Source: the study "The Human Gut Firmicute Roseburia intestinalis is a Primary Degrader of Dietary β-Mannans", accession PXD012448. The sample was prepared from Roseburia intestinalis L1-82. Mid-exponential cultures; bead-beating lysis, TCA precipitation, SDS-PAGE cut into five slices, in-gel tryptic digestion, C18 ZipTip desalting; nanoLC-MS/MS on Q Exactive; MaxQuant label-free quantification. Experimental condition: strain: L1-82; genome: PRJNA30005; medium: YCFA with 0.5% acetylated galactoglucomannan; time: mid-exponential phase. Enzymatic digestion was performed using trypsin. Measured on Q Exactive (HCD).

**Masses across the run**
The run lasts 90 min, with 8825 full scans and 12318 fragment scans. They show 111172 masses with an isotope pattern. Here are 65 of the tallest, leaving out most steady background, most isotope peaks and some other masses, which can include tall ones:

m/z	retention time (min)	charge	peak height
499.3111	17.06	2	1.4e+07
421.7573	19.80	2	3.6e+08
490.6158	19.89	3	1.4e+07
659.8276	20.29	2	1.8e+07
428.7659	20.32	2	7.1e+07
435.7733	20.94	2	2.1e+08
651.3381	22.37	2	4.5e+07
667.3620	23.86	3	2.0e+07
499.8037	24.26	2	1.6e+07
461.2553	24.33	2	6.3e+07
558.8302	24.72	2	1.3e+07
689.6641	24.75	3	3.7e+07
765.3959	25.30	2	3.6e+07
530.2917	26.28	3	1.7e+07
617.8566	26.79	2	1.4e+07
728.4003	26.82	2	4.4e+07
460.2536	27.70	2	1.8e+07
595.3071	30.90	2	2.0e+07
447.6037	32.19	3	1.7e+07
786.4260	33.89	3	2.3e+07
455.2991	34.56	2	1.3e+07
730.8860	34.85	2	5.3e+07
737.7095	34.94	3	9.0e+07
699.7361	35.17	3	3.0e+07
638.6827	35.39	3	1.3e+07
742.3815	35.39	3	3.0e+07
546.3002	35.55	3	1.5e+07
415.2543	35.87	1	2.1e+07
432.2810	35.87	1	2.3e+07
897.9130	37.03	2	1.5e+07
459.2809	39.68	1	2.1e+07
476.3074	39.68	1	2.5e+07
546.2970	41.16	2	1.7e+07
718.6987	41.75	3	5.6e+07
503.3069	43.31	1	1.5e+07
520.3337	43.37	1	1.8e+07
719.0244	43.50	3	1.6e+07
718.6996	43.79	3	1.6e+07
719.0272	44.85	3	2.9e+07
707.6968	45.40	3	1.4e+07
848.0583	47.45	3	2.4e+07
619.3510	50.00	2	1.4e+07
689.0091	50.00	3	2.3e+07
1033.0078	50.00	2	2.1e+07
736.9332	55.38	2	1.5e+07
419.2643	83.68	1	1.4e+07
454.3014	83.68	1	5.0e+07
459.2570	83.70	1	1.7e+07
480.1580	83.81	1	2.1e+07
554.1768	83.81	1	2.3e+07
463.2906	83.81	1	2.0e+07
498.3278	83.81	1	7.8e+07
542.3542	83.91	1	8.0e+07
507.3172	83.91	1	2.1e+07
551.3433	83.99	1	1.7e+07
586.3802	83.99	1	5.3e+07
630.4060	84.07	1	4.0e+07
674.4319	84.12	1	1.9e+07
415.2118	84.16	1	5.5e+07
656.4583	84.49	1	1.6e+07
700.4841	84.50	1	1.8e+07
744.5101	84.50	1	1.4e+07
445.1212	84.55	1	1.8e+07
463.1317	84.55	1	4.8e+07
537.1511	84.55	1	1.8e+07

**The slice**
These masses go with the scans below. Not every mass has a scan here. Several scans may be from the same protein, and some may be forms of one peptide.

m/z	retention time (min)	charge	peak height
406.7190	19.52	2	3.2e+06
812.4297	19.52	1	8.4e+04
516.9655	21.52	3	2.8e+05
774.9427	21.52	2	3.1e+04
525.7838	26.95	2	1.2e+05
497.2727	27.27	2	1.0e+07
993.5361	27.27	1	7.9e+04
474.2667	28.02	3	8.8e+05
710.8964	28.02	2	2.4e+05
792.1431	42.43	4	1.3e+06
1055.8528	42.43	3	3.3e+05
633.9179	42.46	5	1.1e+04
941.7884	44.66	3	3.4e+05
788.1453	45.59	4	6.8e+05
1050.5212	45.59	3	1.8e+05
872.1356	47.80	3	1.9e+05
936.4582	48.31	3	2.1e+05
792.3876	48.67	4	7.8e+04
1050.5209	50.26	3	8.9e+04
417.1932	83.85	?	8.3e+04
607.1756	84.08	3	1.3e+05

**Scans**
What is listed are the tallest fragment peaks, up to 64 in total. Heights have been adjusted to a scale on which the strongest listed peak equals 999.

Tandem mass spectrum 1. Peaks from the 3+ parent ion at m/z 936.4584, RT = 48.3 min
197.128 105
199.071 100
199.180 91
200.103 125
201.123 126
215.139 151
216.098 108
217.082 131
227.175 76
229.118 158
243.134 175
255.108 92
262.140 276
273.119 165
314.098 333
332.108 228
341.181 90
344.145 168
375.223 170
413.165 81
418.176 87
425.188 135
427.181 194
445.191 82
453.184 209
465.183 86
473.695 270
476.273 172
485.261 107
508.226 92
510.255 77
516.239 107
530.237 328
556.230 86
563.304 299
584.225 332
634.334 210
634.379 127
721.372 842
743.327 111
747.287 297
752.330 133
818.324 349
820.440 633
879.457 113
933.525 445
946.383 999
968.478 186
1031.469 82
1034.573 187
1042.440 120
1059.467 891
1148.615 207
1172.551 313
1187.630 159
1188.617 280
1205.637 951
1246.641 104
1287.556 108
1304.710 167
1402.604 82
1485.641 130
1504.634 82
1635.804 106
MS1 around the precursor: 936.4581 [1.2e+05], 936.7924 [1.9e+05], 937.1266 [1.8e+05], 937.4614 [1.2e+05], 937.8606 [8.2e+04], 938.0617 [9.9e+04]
First choice: SNNHMYAQIIDDTVGNTLVSASTLDK
Estimated confidence: 99%
Source protein: Large ribosomal subunit protein uL18 (rplR, C7GCY8)
Assigned peaks: TL-18 internal 197.128, DT-18 internal 199.071, II-28 internal 199.180, AQ internal 200.103, TV internal 201.123, TL internal 215.139, NT internal 216.098, DT internal 217.082, II internal 227.175, ID internal 229.118, GNT-18 internal 255.108, y2 262.140, GNT internal 273.119, DDT-18 internal 314.098, DDT internal 332.108, IDD internal 344.145, y3 375.223, a4 425.188, IDDT internal 445.191, b4 453.184, b8-17^2 465.183, b8^2 473.695, y4 476.273, b9^2 530.237, a5 556.230, y5 563.304, b5 584.225, y6 634.334, y7 721.372, b13-18^2 743.327, b6 747.287, b13^2 752.330, b7 818.324, y8 820.440, y9 933.525, b8 946.383, a9 1031.469, y10 1034.573, b9-17 1042.440, b9 1059.467, y11 1148.615, b10 1172.551, y12-18 1187.630, y12-17 1188.617, y12 1205.637, y13 1304.710, b12 1402.604, b13-18 1485.641, y16 1635.804

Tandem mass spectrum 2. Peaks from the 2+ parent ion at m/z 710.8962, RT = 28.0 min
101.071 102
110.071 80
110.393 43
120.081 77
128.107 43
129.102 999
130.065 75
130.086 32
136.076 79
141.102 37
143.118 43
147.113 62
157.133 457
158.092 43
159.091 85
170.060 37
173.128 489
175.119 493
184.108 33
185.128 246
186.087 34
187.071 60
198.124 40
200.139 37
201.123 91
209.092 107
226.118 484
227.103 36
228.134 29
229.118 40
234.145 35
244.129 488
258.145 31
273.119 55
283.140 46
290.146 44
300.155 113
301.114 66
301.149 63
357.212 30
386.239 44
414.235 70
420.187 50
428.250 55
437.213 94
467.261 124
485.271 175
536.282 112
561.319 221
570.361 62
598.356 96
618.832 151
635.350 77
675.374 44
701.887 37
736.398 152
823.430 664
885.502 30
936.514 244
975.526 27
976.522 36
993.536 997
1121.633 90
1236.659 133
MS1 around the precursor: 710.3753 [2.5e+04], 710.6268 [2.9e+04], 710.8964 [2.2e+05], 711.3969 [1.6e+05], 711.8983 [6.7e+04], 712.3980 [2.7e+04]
First choice: ALDKGISTVVFDR
Estimated confidence: 99%
Source protein: Large ribosomal subunit protein uL18 (rplR, C7GCY8)
Assigned peaks: F immonium 120.081, a2 157.133, y1-17 158.092, IS-28 internal 173.128, y1 175.119, b2 185.128, IS internal 201.123, LD internal 229.118, DK internal 244.129, GIS internal 258.145, y2-17 273.119, y2 290.146, b3 300.155, DKG internal 301.149, LDK internal 357.212, KGIS internal 386.239, LDKG internal 414.235, y3-17 420.187, b4 428.250, y3 437.213, b5-18 467.261, b5 485.271, y4 536.282, y10^2 561.319, a6 570.361, b6 598.356, y11^2 618.832, y5 635.350, y12^2 675.374, parent-18^2 701.887, y6 736.398, y7 823.430, b9 885.502, y8 936.514, y9-18 975.526, y9 993.536, y10 1121.633, y11 1236.659

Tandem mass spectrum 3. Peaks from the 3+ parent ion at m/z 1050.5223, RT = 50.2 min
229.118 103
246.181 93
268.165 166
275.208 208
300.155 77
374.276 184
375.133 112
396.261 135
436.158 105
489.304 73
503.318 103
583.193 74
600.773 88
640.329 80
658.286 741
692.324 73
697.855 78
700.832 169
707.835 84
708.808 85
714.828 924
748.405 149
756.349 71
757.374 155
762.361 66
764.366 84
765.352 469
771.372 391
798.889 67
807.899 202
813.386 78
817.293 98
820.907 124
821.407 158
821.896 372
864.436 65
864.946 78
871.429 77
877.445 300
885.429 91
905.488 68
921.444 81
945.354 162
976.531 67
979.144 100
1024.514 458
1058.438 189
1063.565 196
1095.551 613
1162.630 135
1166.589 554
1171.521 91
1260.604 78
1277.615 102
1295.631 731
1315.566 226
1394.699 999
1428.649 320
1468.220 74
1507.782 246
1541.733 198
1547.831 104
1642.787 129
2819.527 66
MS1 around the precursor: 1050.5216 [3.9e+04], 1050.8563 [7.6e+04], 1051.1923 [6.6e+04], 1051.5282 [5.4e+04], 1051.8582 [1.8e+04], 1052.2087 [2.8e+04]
Relative to scan 1, the neutral mass is about 342.19 Da heavier. Moved by the same mass: scan 1's y5 to 905.488 (y8 here), y6 to 976.531 (y9 here), y7 to 1063.565 (y10 here), y8 to 1162.630 (y11 here), y12 to 1547.831 (y15 here).
First choice: SNNHMYAQIIDDTVGNTLVSASTLDKDVK
Estimated confidence: 90%
Source protein: Large ribosomal subunit protein uL18 (rplR, C7GCY8)
Assigned peaks: y2 246.181, b4-17 436.158, y4 489.304, y8 905.488, y9 976.531, y10 1063.565, y11 1162.630, y15 1547.831

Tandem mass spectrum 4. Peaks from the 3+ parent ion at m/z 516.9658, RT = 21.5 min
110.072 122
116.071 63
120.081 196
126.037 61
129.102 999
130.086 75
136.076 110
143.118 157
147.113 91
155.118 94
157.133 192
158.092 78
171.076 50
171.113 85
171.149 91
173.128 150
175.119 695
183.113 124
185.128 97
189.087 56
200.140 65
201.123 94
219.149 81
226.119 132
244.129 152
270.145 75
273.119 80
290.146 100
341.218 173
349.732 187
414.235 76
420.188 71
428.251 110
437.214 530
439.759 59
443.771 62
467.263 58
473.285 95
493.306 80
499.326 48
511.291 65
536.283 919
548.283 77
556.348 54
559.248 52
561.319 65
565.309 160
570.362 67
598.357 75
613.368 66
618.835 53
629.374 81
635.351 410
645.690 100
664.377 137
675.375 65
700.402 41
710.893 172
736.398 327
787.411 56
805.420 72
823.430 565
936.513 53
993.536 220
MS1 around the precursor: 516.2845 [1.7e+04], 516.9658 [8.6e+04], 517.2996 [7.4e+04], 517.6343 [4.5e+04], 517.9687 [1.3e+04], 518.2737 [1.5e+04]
Against scan 2, the neutral mass is about 128.10 Da heavier. Recurring here: that scan's y5, y6, y7, y8, y9, y10^2, y11^2 and y12^2. Moved by the same mass: that scan's b3 to 428.251 (b4 here), b4 to 556.348 (b5 here), b5 to 613.368 (b6 here).
First choice: KALDKGISTVVFDR
Estimated confidence: 99%
Source protein: Large ribosomal subunit protein uL18 (rplR, C7GCY8)
Assigned peaks: F immonium 120.081, GI-28 internal 143.118, AL-28 internal 157.133, y1-17 158.092, ST-18 internal 171.076, GI internal 171.113, IS-28 internal 173.128, y1 175.119, b2-17 183.113, AL internal 185.128, ST internal 189.087, b2 200.140, IS internal 201.123, DK internal 244.129, y2-17 273.119, y2 290.146, LDKG internal 414.235, y3-17 420.188, b4 428.251, y3 437.214, parent-17^3 511.291, y4 536.283, b5 556.348, y10^2 561.319, b6 613.368, y11^2 618.835, y5 635.351, y12^2 675.375, y13^2 710.893, y6 736.398, y7-18 805.420, y7 823.430, y8 936.513, y9 993.536

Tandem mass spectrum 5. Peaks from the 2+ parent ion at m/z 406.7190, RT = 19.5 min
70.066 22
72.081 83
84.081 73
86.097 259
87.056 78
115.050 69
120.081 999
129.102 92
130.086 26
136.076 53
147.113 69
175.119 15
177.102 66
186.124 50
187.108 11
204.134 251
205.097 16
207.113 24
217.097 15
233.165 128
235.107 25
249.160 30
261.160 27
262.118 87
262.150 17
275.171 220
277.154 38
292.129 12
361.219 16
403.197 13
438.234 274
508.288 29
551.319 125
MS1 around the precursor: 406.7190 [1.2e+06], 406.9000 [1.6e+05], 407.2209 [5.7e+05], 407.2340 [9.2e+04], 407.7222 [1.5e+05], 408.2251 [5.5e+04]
First choice: GGFIYAGK
Estimated confidence: 99%
Source protein: Large ribosomal subunit protein uL18 (rplR, C7GCY8)
Assigned peaks: K-17 immonium 84.081, L/I immonium 86.097, a2 87.056, b2 115.050, F immonium 120.081, y1-18 129.102, y1-17 130.086, Y immonium 136.076, y1 147.113, GF-28 internal 177.102, y2-18 186.124, y2-17 187.108, y2 204.134, GF internal 205.097, YA-28 internal 207.113, FI-28 internal 233.165, YA internal 235.107, IY-28 internal 249.160, FI internal 261.160, b3 262.118, y3 275.171, IY internal 277.154, YAG internal 292.129, y4 438.234, y5 551.319

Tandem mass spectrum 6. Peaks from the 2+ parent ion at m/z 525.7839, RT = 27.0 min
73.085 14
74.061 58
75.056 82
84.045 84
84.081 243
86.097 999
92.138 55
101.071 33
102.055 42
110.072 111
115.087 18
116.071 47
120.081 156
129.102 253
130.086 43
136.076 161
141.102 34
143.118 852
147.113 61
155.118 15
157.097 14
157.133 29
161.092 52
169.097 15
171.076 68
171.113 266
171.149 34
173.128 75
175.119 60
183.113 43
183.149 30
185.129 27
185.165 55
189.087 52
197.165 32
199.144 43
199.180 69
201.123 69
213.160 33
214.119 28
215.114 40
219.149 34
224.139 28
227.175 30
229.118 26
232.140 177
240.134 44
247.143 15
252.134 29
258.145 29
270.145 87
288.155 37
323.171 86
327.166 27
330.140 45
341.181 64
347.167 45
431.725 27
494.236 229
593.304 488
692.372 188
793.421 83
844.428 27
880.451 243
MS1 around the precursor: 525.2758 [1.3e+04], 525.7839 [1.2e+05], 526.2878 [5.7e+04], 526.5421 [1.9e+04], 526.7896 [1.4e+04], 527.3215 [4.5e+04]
First choice: GISTVVFD[+57.0215]R
Estimated confidence: 40%
Source protein: Large ribosomal subunit protein uL18 (rplR, C7GCY8), if the peptide is right
Assigned peaks: T immonium 74.061, L/I immonium 86.097, F immonium 120.081, a2 143.118, ST-28 internal 161.092, ST-18 internal 171.076, b2 171.113, VV-28 internal 171.149, IS-28 internal 173.128, y1 175.119, IS-18 internal 183.113, ST internal 189.087, VV internal 199.144, IS internal 201.123, VF-28 internal 219.149, b3-18 240.134, VF internal 247.143, b3 258.145, STV-18 internal 270.145, STV internal 288.155, y2-17 330.140, b4-18 341.181, y2 347.167, y7-18^2 431.725, y3 494.236, y4 593.304, y5 692.372, y6 793.421, y7 880.451

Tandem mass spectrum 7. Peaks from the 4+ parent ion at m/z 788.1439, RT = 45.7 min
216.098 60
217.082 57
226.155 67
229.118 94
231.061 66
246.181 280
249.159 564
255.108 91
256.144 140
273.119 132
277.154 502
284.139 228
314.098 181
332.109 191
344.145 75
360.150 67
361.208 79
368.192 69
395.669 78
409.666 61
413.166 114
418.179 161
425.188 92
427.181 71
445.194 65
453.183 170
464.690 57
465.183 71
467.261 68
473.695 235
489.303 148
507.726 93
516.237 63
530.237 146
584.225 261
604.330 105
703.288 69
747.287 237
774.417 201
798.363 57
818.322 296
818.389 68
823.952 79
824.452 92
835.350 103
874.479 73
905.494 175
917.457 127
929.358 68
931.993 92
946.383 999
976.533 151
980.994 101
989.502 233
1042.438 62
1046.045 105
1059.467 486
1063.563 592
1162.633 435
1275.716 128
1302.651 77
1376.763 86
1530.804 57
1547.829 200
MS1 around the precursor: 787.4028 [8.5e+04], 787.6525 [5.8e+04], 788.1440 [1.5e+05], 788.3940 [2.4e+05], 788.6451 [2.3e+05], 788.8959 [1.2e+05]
The same neutral mass as scan 3, in a different charge state, but 5 min earlier. Shared peaks include scan 3's y2, y4, y8, y9, y10, y11 and y15.
First choice: SNNHMYAQIIDDTVGNTLVSASTLDKDVK
Estimated confidence: 99%
Source protein: Large ribosomal subunit protein uL18 (rplR, C7GCY8)
Assigned peaks: NT internal 216.098, DT internal 217.082, ID internal 229.118, DD internal 231.061, y2 246.181, GNT-18 internal 255.108, GNT internal 273.119, DDT-18 internal 314.098, DDT internal 332.109, IDD internal 344.145, y3 361.208, b7^2 409.666, a4 425.188, IDDT internal 445.194, b4 453.183, b8-18^2 464.690, b8-17^2 465.183, b8^2 473.695, y4 489.303, b9^2 530.237, b5 584.225, y5 604.330, b6 747.287, y15^2 774.417, b7 818.322, y16^2 823.952, y16^2 13C 824.452, y17^2 874.479, y8 905.494, b8-17 929.358, y18^2 931.993, b8 946.383, y9 976.533, y19-17^2 980.994, y19^2 989.502, b9-17 1042.438, y20^2 1046.045, b9 1059.467, y10 1063.563, y11 1162.633, y12 1275.716, y13 1376.763, y15-17 1530.804, y15 1547.829

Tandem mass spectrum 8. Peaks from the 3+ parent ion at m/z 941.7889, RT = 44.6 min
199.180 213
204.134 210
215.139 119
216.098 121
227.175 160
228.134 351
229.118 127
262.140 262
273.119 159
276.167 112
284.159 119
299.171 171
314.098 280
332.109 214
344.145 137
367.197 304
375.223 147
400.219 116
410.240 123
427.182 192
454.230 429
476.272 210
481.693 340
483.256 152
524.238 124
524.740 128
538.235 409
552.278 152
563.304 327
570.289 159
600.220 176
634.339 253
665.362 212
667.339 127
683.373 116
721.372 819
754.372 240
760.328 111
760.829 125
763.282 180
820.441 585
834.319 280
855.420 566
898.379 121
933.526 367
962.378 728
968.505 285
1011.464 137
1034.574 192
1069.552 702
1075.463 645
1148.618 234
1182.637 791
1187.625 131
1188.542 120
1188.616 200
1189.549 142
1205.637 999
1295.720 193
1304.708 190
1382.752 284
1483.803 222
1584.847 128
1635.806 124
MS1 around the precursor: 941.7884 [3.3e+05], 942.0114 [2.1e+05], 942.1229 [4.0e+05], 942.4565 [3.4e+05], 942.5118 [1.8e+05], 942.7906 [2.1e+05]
Compared with scan 1, this peptide measures about 15.99 Da heavier. Recurring here: that scan's y7, y8, y9, y10, y11, y12, y13 and y16. Moved by the same mass, divided by the ion's charge: that scan's b5 to 600.220, b6 to 763.282, b7 to 834.319, b8 to 962.378, b8^2 to 481.693.
First choice: SNNHM[+15.9949]YAQIIDDTVGNTLVSASTLDK
Estimated confidence: 99%
Source protein: Large ribosomal subunit protein uL18 (rplR, C7GCY8)
Assigned peaks: II-28 internal 199.180, TL internal 215.139, NT internal 216.098, II internal 227.175, ID internal 229.118, y2 262.140, GNT internal 273.119, DDT-18 internal 314.098, DDT internal 332.109, IDD internal 344.145, y3 375.223, y4 476.272, b8^2 481.693, b9^2 538.235, y5 563.304, b5 600.220, y6 634.339, y7 721.372, b13^2 760.328, b13^2 13C 760.829, b6 763.282, y8 820.441, b7 834.319, b8-64 898.379, y9 933.526, b8 962.378, b9-64 1011.464, y10 1034.574, b9 1075.463, y11 1148.618, y12-18 1187.625, b10 1188.542, y12-17 1188.616, b10 13C 1189.549, y12 1205.637, y13 1304.708, y16 1635.806

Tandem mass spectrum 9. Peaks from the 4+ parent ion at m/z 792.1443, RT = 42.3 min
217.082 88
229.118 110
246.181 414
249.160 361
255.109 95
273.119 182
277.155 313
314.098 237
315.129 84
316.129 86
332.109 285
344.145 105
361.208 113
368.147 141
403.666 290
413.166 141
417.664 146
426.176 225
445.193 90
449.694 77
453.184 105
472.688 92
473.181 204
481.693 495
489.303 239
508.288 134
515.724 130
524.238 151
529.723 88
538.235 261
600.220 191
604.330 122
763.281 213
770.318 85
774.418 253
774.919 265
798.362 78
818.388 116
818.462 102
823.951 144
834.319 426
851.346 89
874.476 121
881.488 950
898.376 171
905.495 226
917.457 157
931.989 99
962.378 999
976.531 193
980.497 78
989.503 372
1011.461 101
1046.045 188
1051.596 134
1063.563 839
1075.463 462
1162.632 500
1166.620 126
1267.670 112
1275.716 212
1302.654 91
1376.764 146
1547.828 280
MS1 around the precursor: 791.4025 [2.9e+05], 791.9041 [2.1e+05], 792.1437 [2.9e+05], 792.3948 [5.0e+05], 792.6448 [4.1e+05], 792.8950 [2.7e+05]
Against scan 7, this peptide measures about 16.00 Da heavier. Shared peaks include that scan's y13, y15, y15^2, y16^2, y17^2, y18^2, y19^2 and y20^2. Shifted by that mass, divided by the ion's charge: scan 7's b5 to 600.220, b6 to 763.281, b7 to 834.319, b7^2 to 417.664, b8 to 962.378.
First choice: SNNHM[+15.9949]YAQIIDDTVGNTLVSASTLDKDVK
Estimated confidence: 99%
Source protein: Large ribosomal subunit protein uL18 (rplR, C7GCY8)
Assigned peaks: DT internal 217.082, ID internal 229.118, y2 246.181, GNT-18 internal 255.109, GNT internal 273.119, DDT-18 internal 314.098, DDT internal 332.109, IDD internal 344.145, y3 361.208, b7^2 417.664, IDDT internal 445.193, b4 453.184, b8-18^2 472.688, b8-17^2 473.181, b8^2 481.693, y4 489.303, b9-17^2 529.723, b9^2 538.235, b5 600.220, y5 604.330, b6 763.281, b7-64 770.318, y15^2 774.418, y15^2 13C 774.919, y7 818.462, y16^2 823.951, b7 834.319, y17^2 874.476, b8-64 898.376, y8 905.495, y18^2 931.989, b8 962.378, y9 976.531, y19-18^2 980.497, y19^2 989.503, b9-64 1011.461, y20^2 1046.045, y10 1063.563, b9 1075.463, y11 1162.632, y22^2 1166.620, y12 1275.716, y13 1376.764, y15 1547.828

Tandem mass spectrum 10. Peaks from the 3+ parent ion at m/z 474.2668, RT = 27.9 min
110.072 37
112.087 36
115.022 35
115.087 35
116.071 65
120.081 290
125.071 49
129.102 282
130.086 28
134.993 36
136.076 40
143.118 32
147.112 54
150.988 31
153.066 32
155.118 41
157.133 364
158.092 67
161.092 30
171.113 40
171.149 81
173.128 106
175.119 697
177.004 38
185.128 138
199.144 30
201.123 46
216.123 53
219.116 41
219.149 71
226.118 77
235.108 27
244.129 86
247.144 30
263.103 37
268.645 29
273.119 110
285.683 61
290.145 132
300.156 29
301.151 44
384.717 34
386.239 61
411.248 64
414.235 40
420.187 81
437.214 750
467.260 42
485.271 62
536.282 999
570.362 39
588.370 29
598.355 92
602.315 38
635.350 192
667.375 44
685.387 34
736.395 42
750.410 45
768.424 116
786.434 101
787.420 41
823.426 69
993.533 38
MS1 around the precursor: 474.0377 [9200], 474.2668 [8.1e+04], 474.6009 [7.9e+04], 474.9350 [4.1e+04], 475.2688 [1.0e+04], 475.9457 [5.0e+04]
Same neutral mass as scan 2, in a different charge state and at about the same time. Shared peaks include that scan's y1, y2, y3, y4, y5, y6, y7 and y9.
First choice: ALDKGISTVVFDR
Estimated confidence: 99%
Source protein: Large ribosomal subunit protein uL18 (rplR, C7GCY8)
Assigned peaks: R-17 immonium 112.087, F immonium 120.081, GI-28 internal 143.118, a2 157.133, y1-17 158.092, GI internal 171.113, VV-28 internal 171.149, IS-28 internal 173.128, y1 175.119, b2 185.128, VV internal 199.144, IS internal 201.123, VF-28 internal 219.149, FD-28 internal 235.108, DK internal 244.129, VF internal 247.144, FD internal 263.103, y4^2 268.645, y2-17 273.119, y2 290.145, b3 300.156, DKG internal 301.151, b8-18^2 384.717, KGIS internal 386.239, LDKG internal 414.235, y3-17 420.187, y3 437.214, b5-18 467.260, b5 485.271, y4 536.282, a6 570.362, b6 598.355, y5 635.350, b7-18 667.375, b7 685.387, y6 736.395, b8-18 768.424, b8 786.434, y7 823.426, y9 993.533

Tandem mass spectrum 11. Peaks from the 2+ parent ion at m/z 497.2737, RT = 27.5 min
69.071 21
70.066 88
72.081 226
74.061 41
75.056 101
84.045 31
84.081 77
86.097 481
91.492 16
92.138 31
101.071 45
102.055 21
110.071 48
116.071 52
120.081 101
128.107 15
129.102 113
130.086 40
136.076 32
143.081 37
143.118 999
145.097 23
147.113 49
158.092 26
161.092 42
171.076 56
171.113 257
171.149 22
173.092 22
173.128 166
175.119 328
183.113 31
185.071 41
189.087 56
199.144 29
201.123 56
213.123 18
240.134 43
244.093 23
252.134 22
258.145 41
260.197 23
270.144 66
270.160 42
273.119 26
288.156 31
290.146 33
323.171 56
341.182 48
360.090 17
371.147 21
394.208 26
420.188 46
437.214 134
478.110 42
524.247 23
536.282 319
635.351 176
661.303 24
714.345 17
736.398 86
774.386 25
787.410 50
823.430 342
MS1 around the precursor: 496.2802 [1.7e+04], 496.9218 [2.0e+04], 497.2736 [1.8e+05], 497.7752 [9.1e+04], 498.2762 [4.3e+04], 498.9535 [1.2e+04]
Compared with scan 2, this peptide measures about 427.25 Da lighter. Recurring here: that scan's y1, y2, y3, y4, y5, y6 and y7. Shifted by that mass: scan 2's b6 to 171.113 (b2 here).
First choice: GISTVVFDR
Estimated confidence: 99%
Source protein: Large ribosomal subunit protein uL18 (rplR, C7GCY8)
Assigned peaks: V immonium 72.081, T immonium 74.061, L/I immonium 86.097, F immonium 120.081, a2 143.118, y1-17 158.092, ST-28 internal 161.092, ST-18 internal 171.076, b2 171.113, VV-28 internal 171.149, IS-28 internal 173.128, y1 175.119, IS-18 internal 183.113, ST internal 189.087, VV internal 199.144, IS internal 201.123, b3-18 240.134, b3 258.145, STV-18 internal 270.144, y2-17 273.119, STV internal 288.156, y2 290.146, b4-18 341.182, y3-17 420.188, y3 437.214, y4 536.282, y5 635.351, y6 736.398, y7 823.430

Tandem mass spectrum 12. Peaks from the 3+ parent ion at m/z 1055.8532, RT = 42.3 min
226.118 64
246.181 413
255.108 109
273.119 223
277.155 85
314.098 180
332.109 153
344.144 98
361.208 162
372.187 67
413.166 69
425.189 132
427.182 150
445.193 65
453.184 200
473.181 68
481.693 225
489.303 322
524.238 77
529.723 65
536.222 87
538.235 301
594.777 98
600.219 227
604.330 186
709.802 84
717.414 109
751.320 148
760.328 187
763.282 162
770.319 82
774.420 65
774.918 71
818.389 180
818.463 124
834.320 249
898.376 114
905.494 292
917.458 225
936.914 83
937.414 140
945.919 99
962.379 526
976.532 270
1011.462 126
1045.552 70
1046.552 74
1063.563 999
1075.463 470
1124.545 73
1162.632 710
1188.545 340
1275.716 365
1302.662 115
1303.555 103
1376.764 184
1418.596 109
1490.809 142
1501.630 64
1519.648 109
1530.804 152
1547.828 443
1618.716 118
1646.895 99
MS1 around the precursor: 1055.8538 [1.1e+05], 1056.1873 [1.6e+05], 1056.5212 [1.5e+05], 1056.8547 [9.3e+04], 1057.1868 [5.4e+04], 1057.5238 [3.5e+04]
Same neutral mass as scan 9, at another charge and at about the same time. Shared peaks include scan 9's y8, y9, y10, y11, y12, y13, y15 and y15^2.
First choice: SNNHM[+15.9949]YAQIIDDTVGNTLVSASTLDKDVK
Estimated confidence: 99%
Source protein: Large ribosomal subunit protein uL18 (rplR, C7GCY8)
Assigned peaks: y2 246.181, GNT-18 internal 255.108, GNT internal 273.119, DDT-18 internal 314.098, DDT internal 332.109, IDD internal 344.144, y3 361.208, TVGN internal 372.187, a4 425.189, IDDT internal 445.193, b4 453.184, b8-17^2 473.181, b8^2 481.693, y4 489.303, b9-17^2 529.723, b5-64 536.222, b9^2 538.235, b10^2 594.777, b5 600.219, y5 604.330, b12^2 709.802, y6 717.414, b13-18^2 751.320, b13^2 760.328, b6 763.282, b7-64 770.319, y15^2 774.420, y15^2 13C 774.918, y7 818.463, b7 834.320, b8-64 898.376, y8 905.494, b17-18^2 936.914, b17-18^2 13C 937.414, b17^2 945.919, b8 962.379, y9 976.532, b9-64 1011.462, y10-18 1045.552, y10-18 13C 1046.552, y10 1063.563, b9 1075.463, b10-64 1124.545, y11 1162.632, b10 1188.545, y12 1275.716, y13 1376.764, b12 1418.596, y14 1490.809, b13-18 1501.630, b13 1519.648, y15-17 1530.804, y15 1547.828, b14 1618.716, y16 1646.895

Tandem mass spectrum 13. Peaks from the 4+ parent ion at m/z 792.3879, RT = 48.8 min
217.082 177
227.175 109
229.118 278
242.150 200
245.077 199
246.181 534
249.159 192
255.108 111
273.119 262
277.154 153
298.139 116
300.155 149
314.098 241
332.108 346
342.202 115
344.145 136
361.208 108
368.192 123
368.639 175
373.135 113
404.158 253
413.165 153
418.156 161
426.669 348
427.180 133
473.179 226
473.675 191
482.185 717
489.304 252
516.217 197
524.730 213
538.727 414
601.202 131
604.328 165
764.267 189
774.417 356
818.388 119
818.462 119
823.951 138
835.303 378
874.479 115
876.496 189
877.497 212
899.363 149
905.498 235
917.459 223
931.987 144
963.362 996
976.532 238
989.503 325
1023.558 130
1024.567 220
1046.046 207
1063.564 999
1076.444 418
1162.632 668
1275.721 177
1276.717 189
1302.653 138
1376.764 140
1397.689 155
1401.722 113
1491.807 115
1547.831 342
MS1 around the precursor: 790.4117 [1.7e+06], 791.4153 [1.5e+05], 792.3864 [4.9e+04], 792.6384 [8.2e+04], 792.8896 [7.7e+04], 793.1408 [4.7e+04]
First choice: SN[+0.9840]NHM[+15.9949]YAQIIDDTVGNTLVSASTLDKDVK
Estimated confidence: 50%
Also possible: SNN[+0.9840]HM[+15.9949]YAQIIDDTVGNTLVSASTLDKDVK (50%)
Source protein: Large ribosomal subunit protein uL18 (rplR, C7GCY8)
Assigned peaks (best match): DT internal 217.082, II internal 227.175, ID internal 229.118, QI internal 242.150, y2 246.181, GNT-18 internal 255.108, GNT internal 273.119, DDT-18 internal 314.098, DDT internal 332.108, IID internal 342.202, IDD internal 344.145, y3 361.208, b7^2 418.156, b8-18^2 473.179, b8-17^2 473.675, b8^2 482.185, y4 489.304, b9^2 538.727, b5 601.202, y5 604.328, b6 764.267, y15^2 774.417, y7 818.462, y16^2 823.951, b7 835.303, y17^2 874.479, b8-64 899.363, y8 905.498, y18^2 931.987, b8 963.362, y9 976.532, y19^2 989.503, y20^2 1046.046, y10 1063.564, b9 1076.444, y11 1162.632, y12 1275.721, y12 13C 1276.717, y13 1376.764, y15 1547.831

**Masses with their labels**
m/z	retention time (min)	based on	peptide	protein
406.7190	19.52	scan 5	GGFIYAGK	rplR
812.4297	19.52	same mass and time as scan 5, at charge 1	GGFIYAGK	rplR
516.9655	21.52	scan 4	KALDKGISTVVFDR	rplR
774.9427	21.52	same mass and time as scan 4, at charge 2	KALDKGISTVVFDR	rplR
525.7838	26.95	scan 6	GISTVVFD[+57.0215]R (only a guess)	rplR, if the peptide is right
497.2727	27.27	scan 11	GISTVVFDR	rplR
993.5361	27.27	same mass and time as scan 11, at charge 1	GISTVVFDR	rplR
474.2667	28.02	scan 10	ALDKGISTVVFDR	rplR
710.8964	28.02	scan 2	ALDKGISTVVFDR	rplR
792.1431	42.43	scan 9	SNNHM[+15.9949]YAQIIDDTVGNTLVSASTLDKDVK	rplR
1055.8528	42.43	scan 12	SNNHM[+15.9949]YAQIIDDTVGNTLVSASTLDKDVK	rplR
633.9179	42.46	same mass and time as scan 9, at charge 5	SNNHM[+15.9949]YAQIIDDTVGNTLVSASTLDKDVK	rplR
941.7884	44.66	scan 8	SNNHM[+15.9949]YAQIIDDTVGNTLVSASTLDK	rplR
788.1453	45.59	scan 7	SNNHMYAQIIDDTVGNTLVSASTLDKDVK	rplR
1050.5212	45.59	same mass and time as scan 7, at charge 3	SNNHMYAQIIDDTVGNTLVSASTLDKDVK	rplR
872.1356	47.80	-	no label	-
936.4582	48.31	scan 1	SNNHMYAQIIDDTVGNTLVSASTLDK	rplR
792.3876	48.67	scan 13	SN[+0.9840]NHM[+15.9949]YAQIIDDTVGNTLVSASTLDKDVK (site uncertain)	rplR
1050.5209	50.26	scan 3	SNNHMYAQIIDDTVGNTLVSASTLDKDVK	rplR
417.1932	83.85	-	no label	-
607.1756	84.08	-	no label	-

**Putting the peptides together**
- Scans 1, 2, 3, 4, 5, 7, 8, 9, 10, 11, 12 and 13: 6 peptides of Large ribosomal subunit protein uL18 (rplR, C7GCY8). These scans cover residues 36-64 and 86-107 of its 122 residues. Scan 6 may belong here too.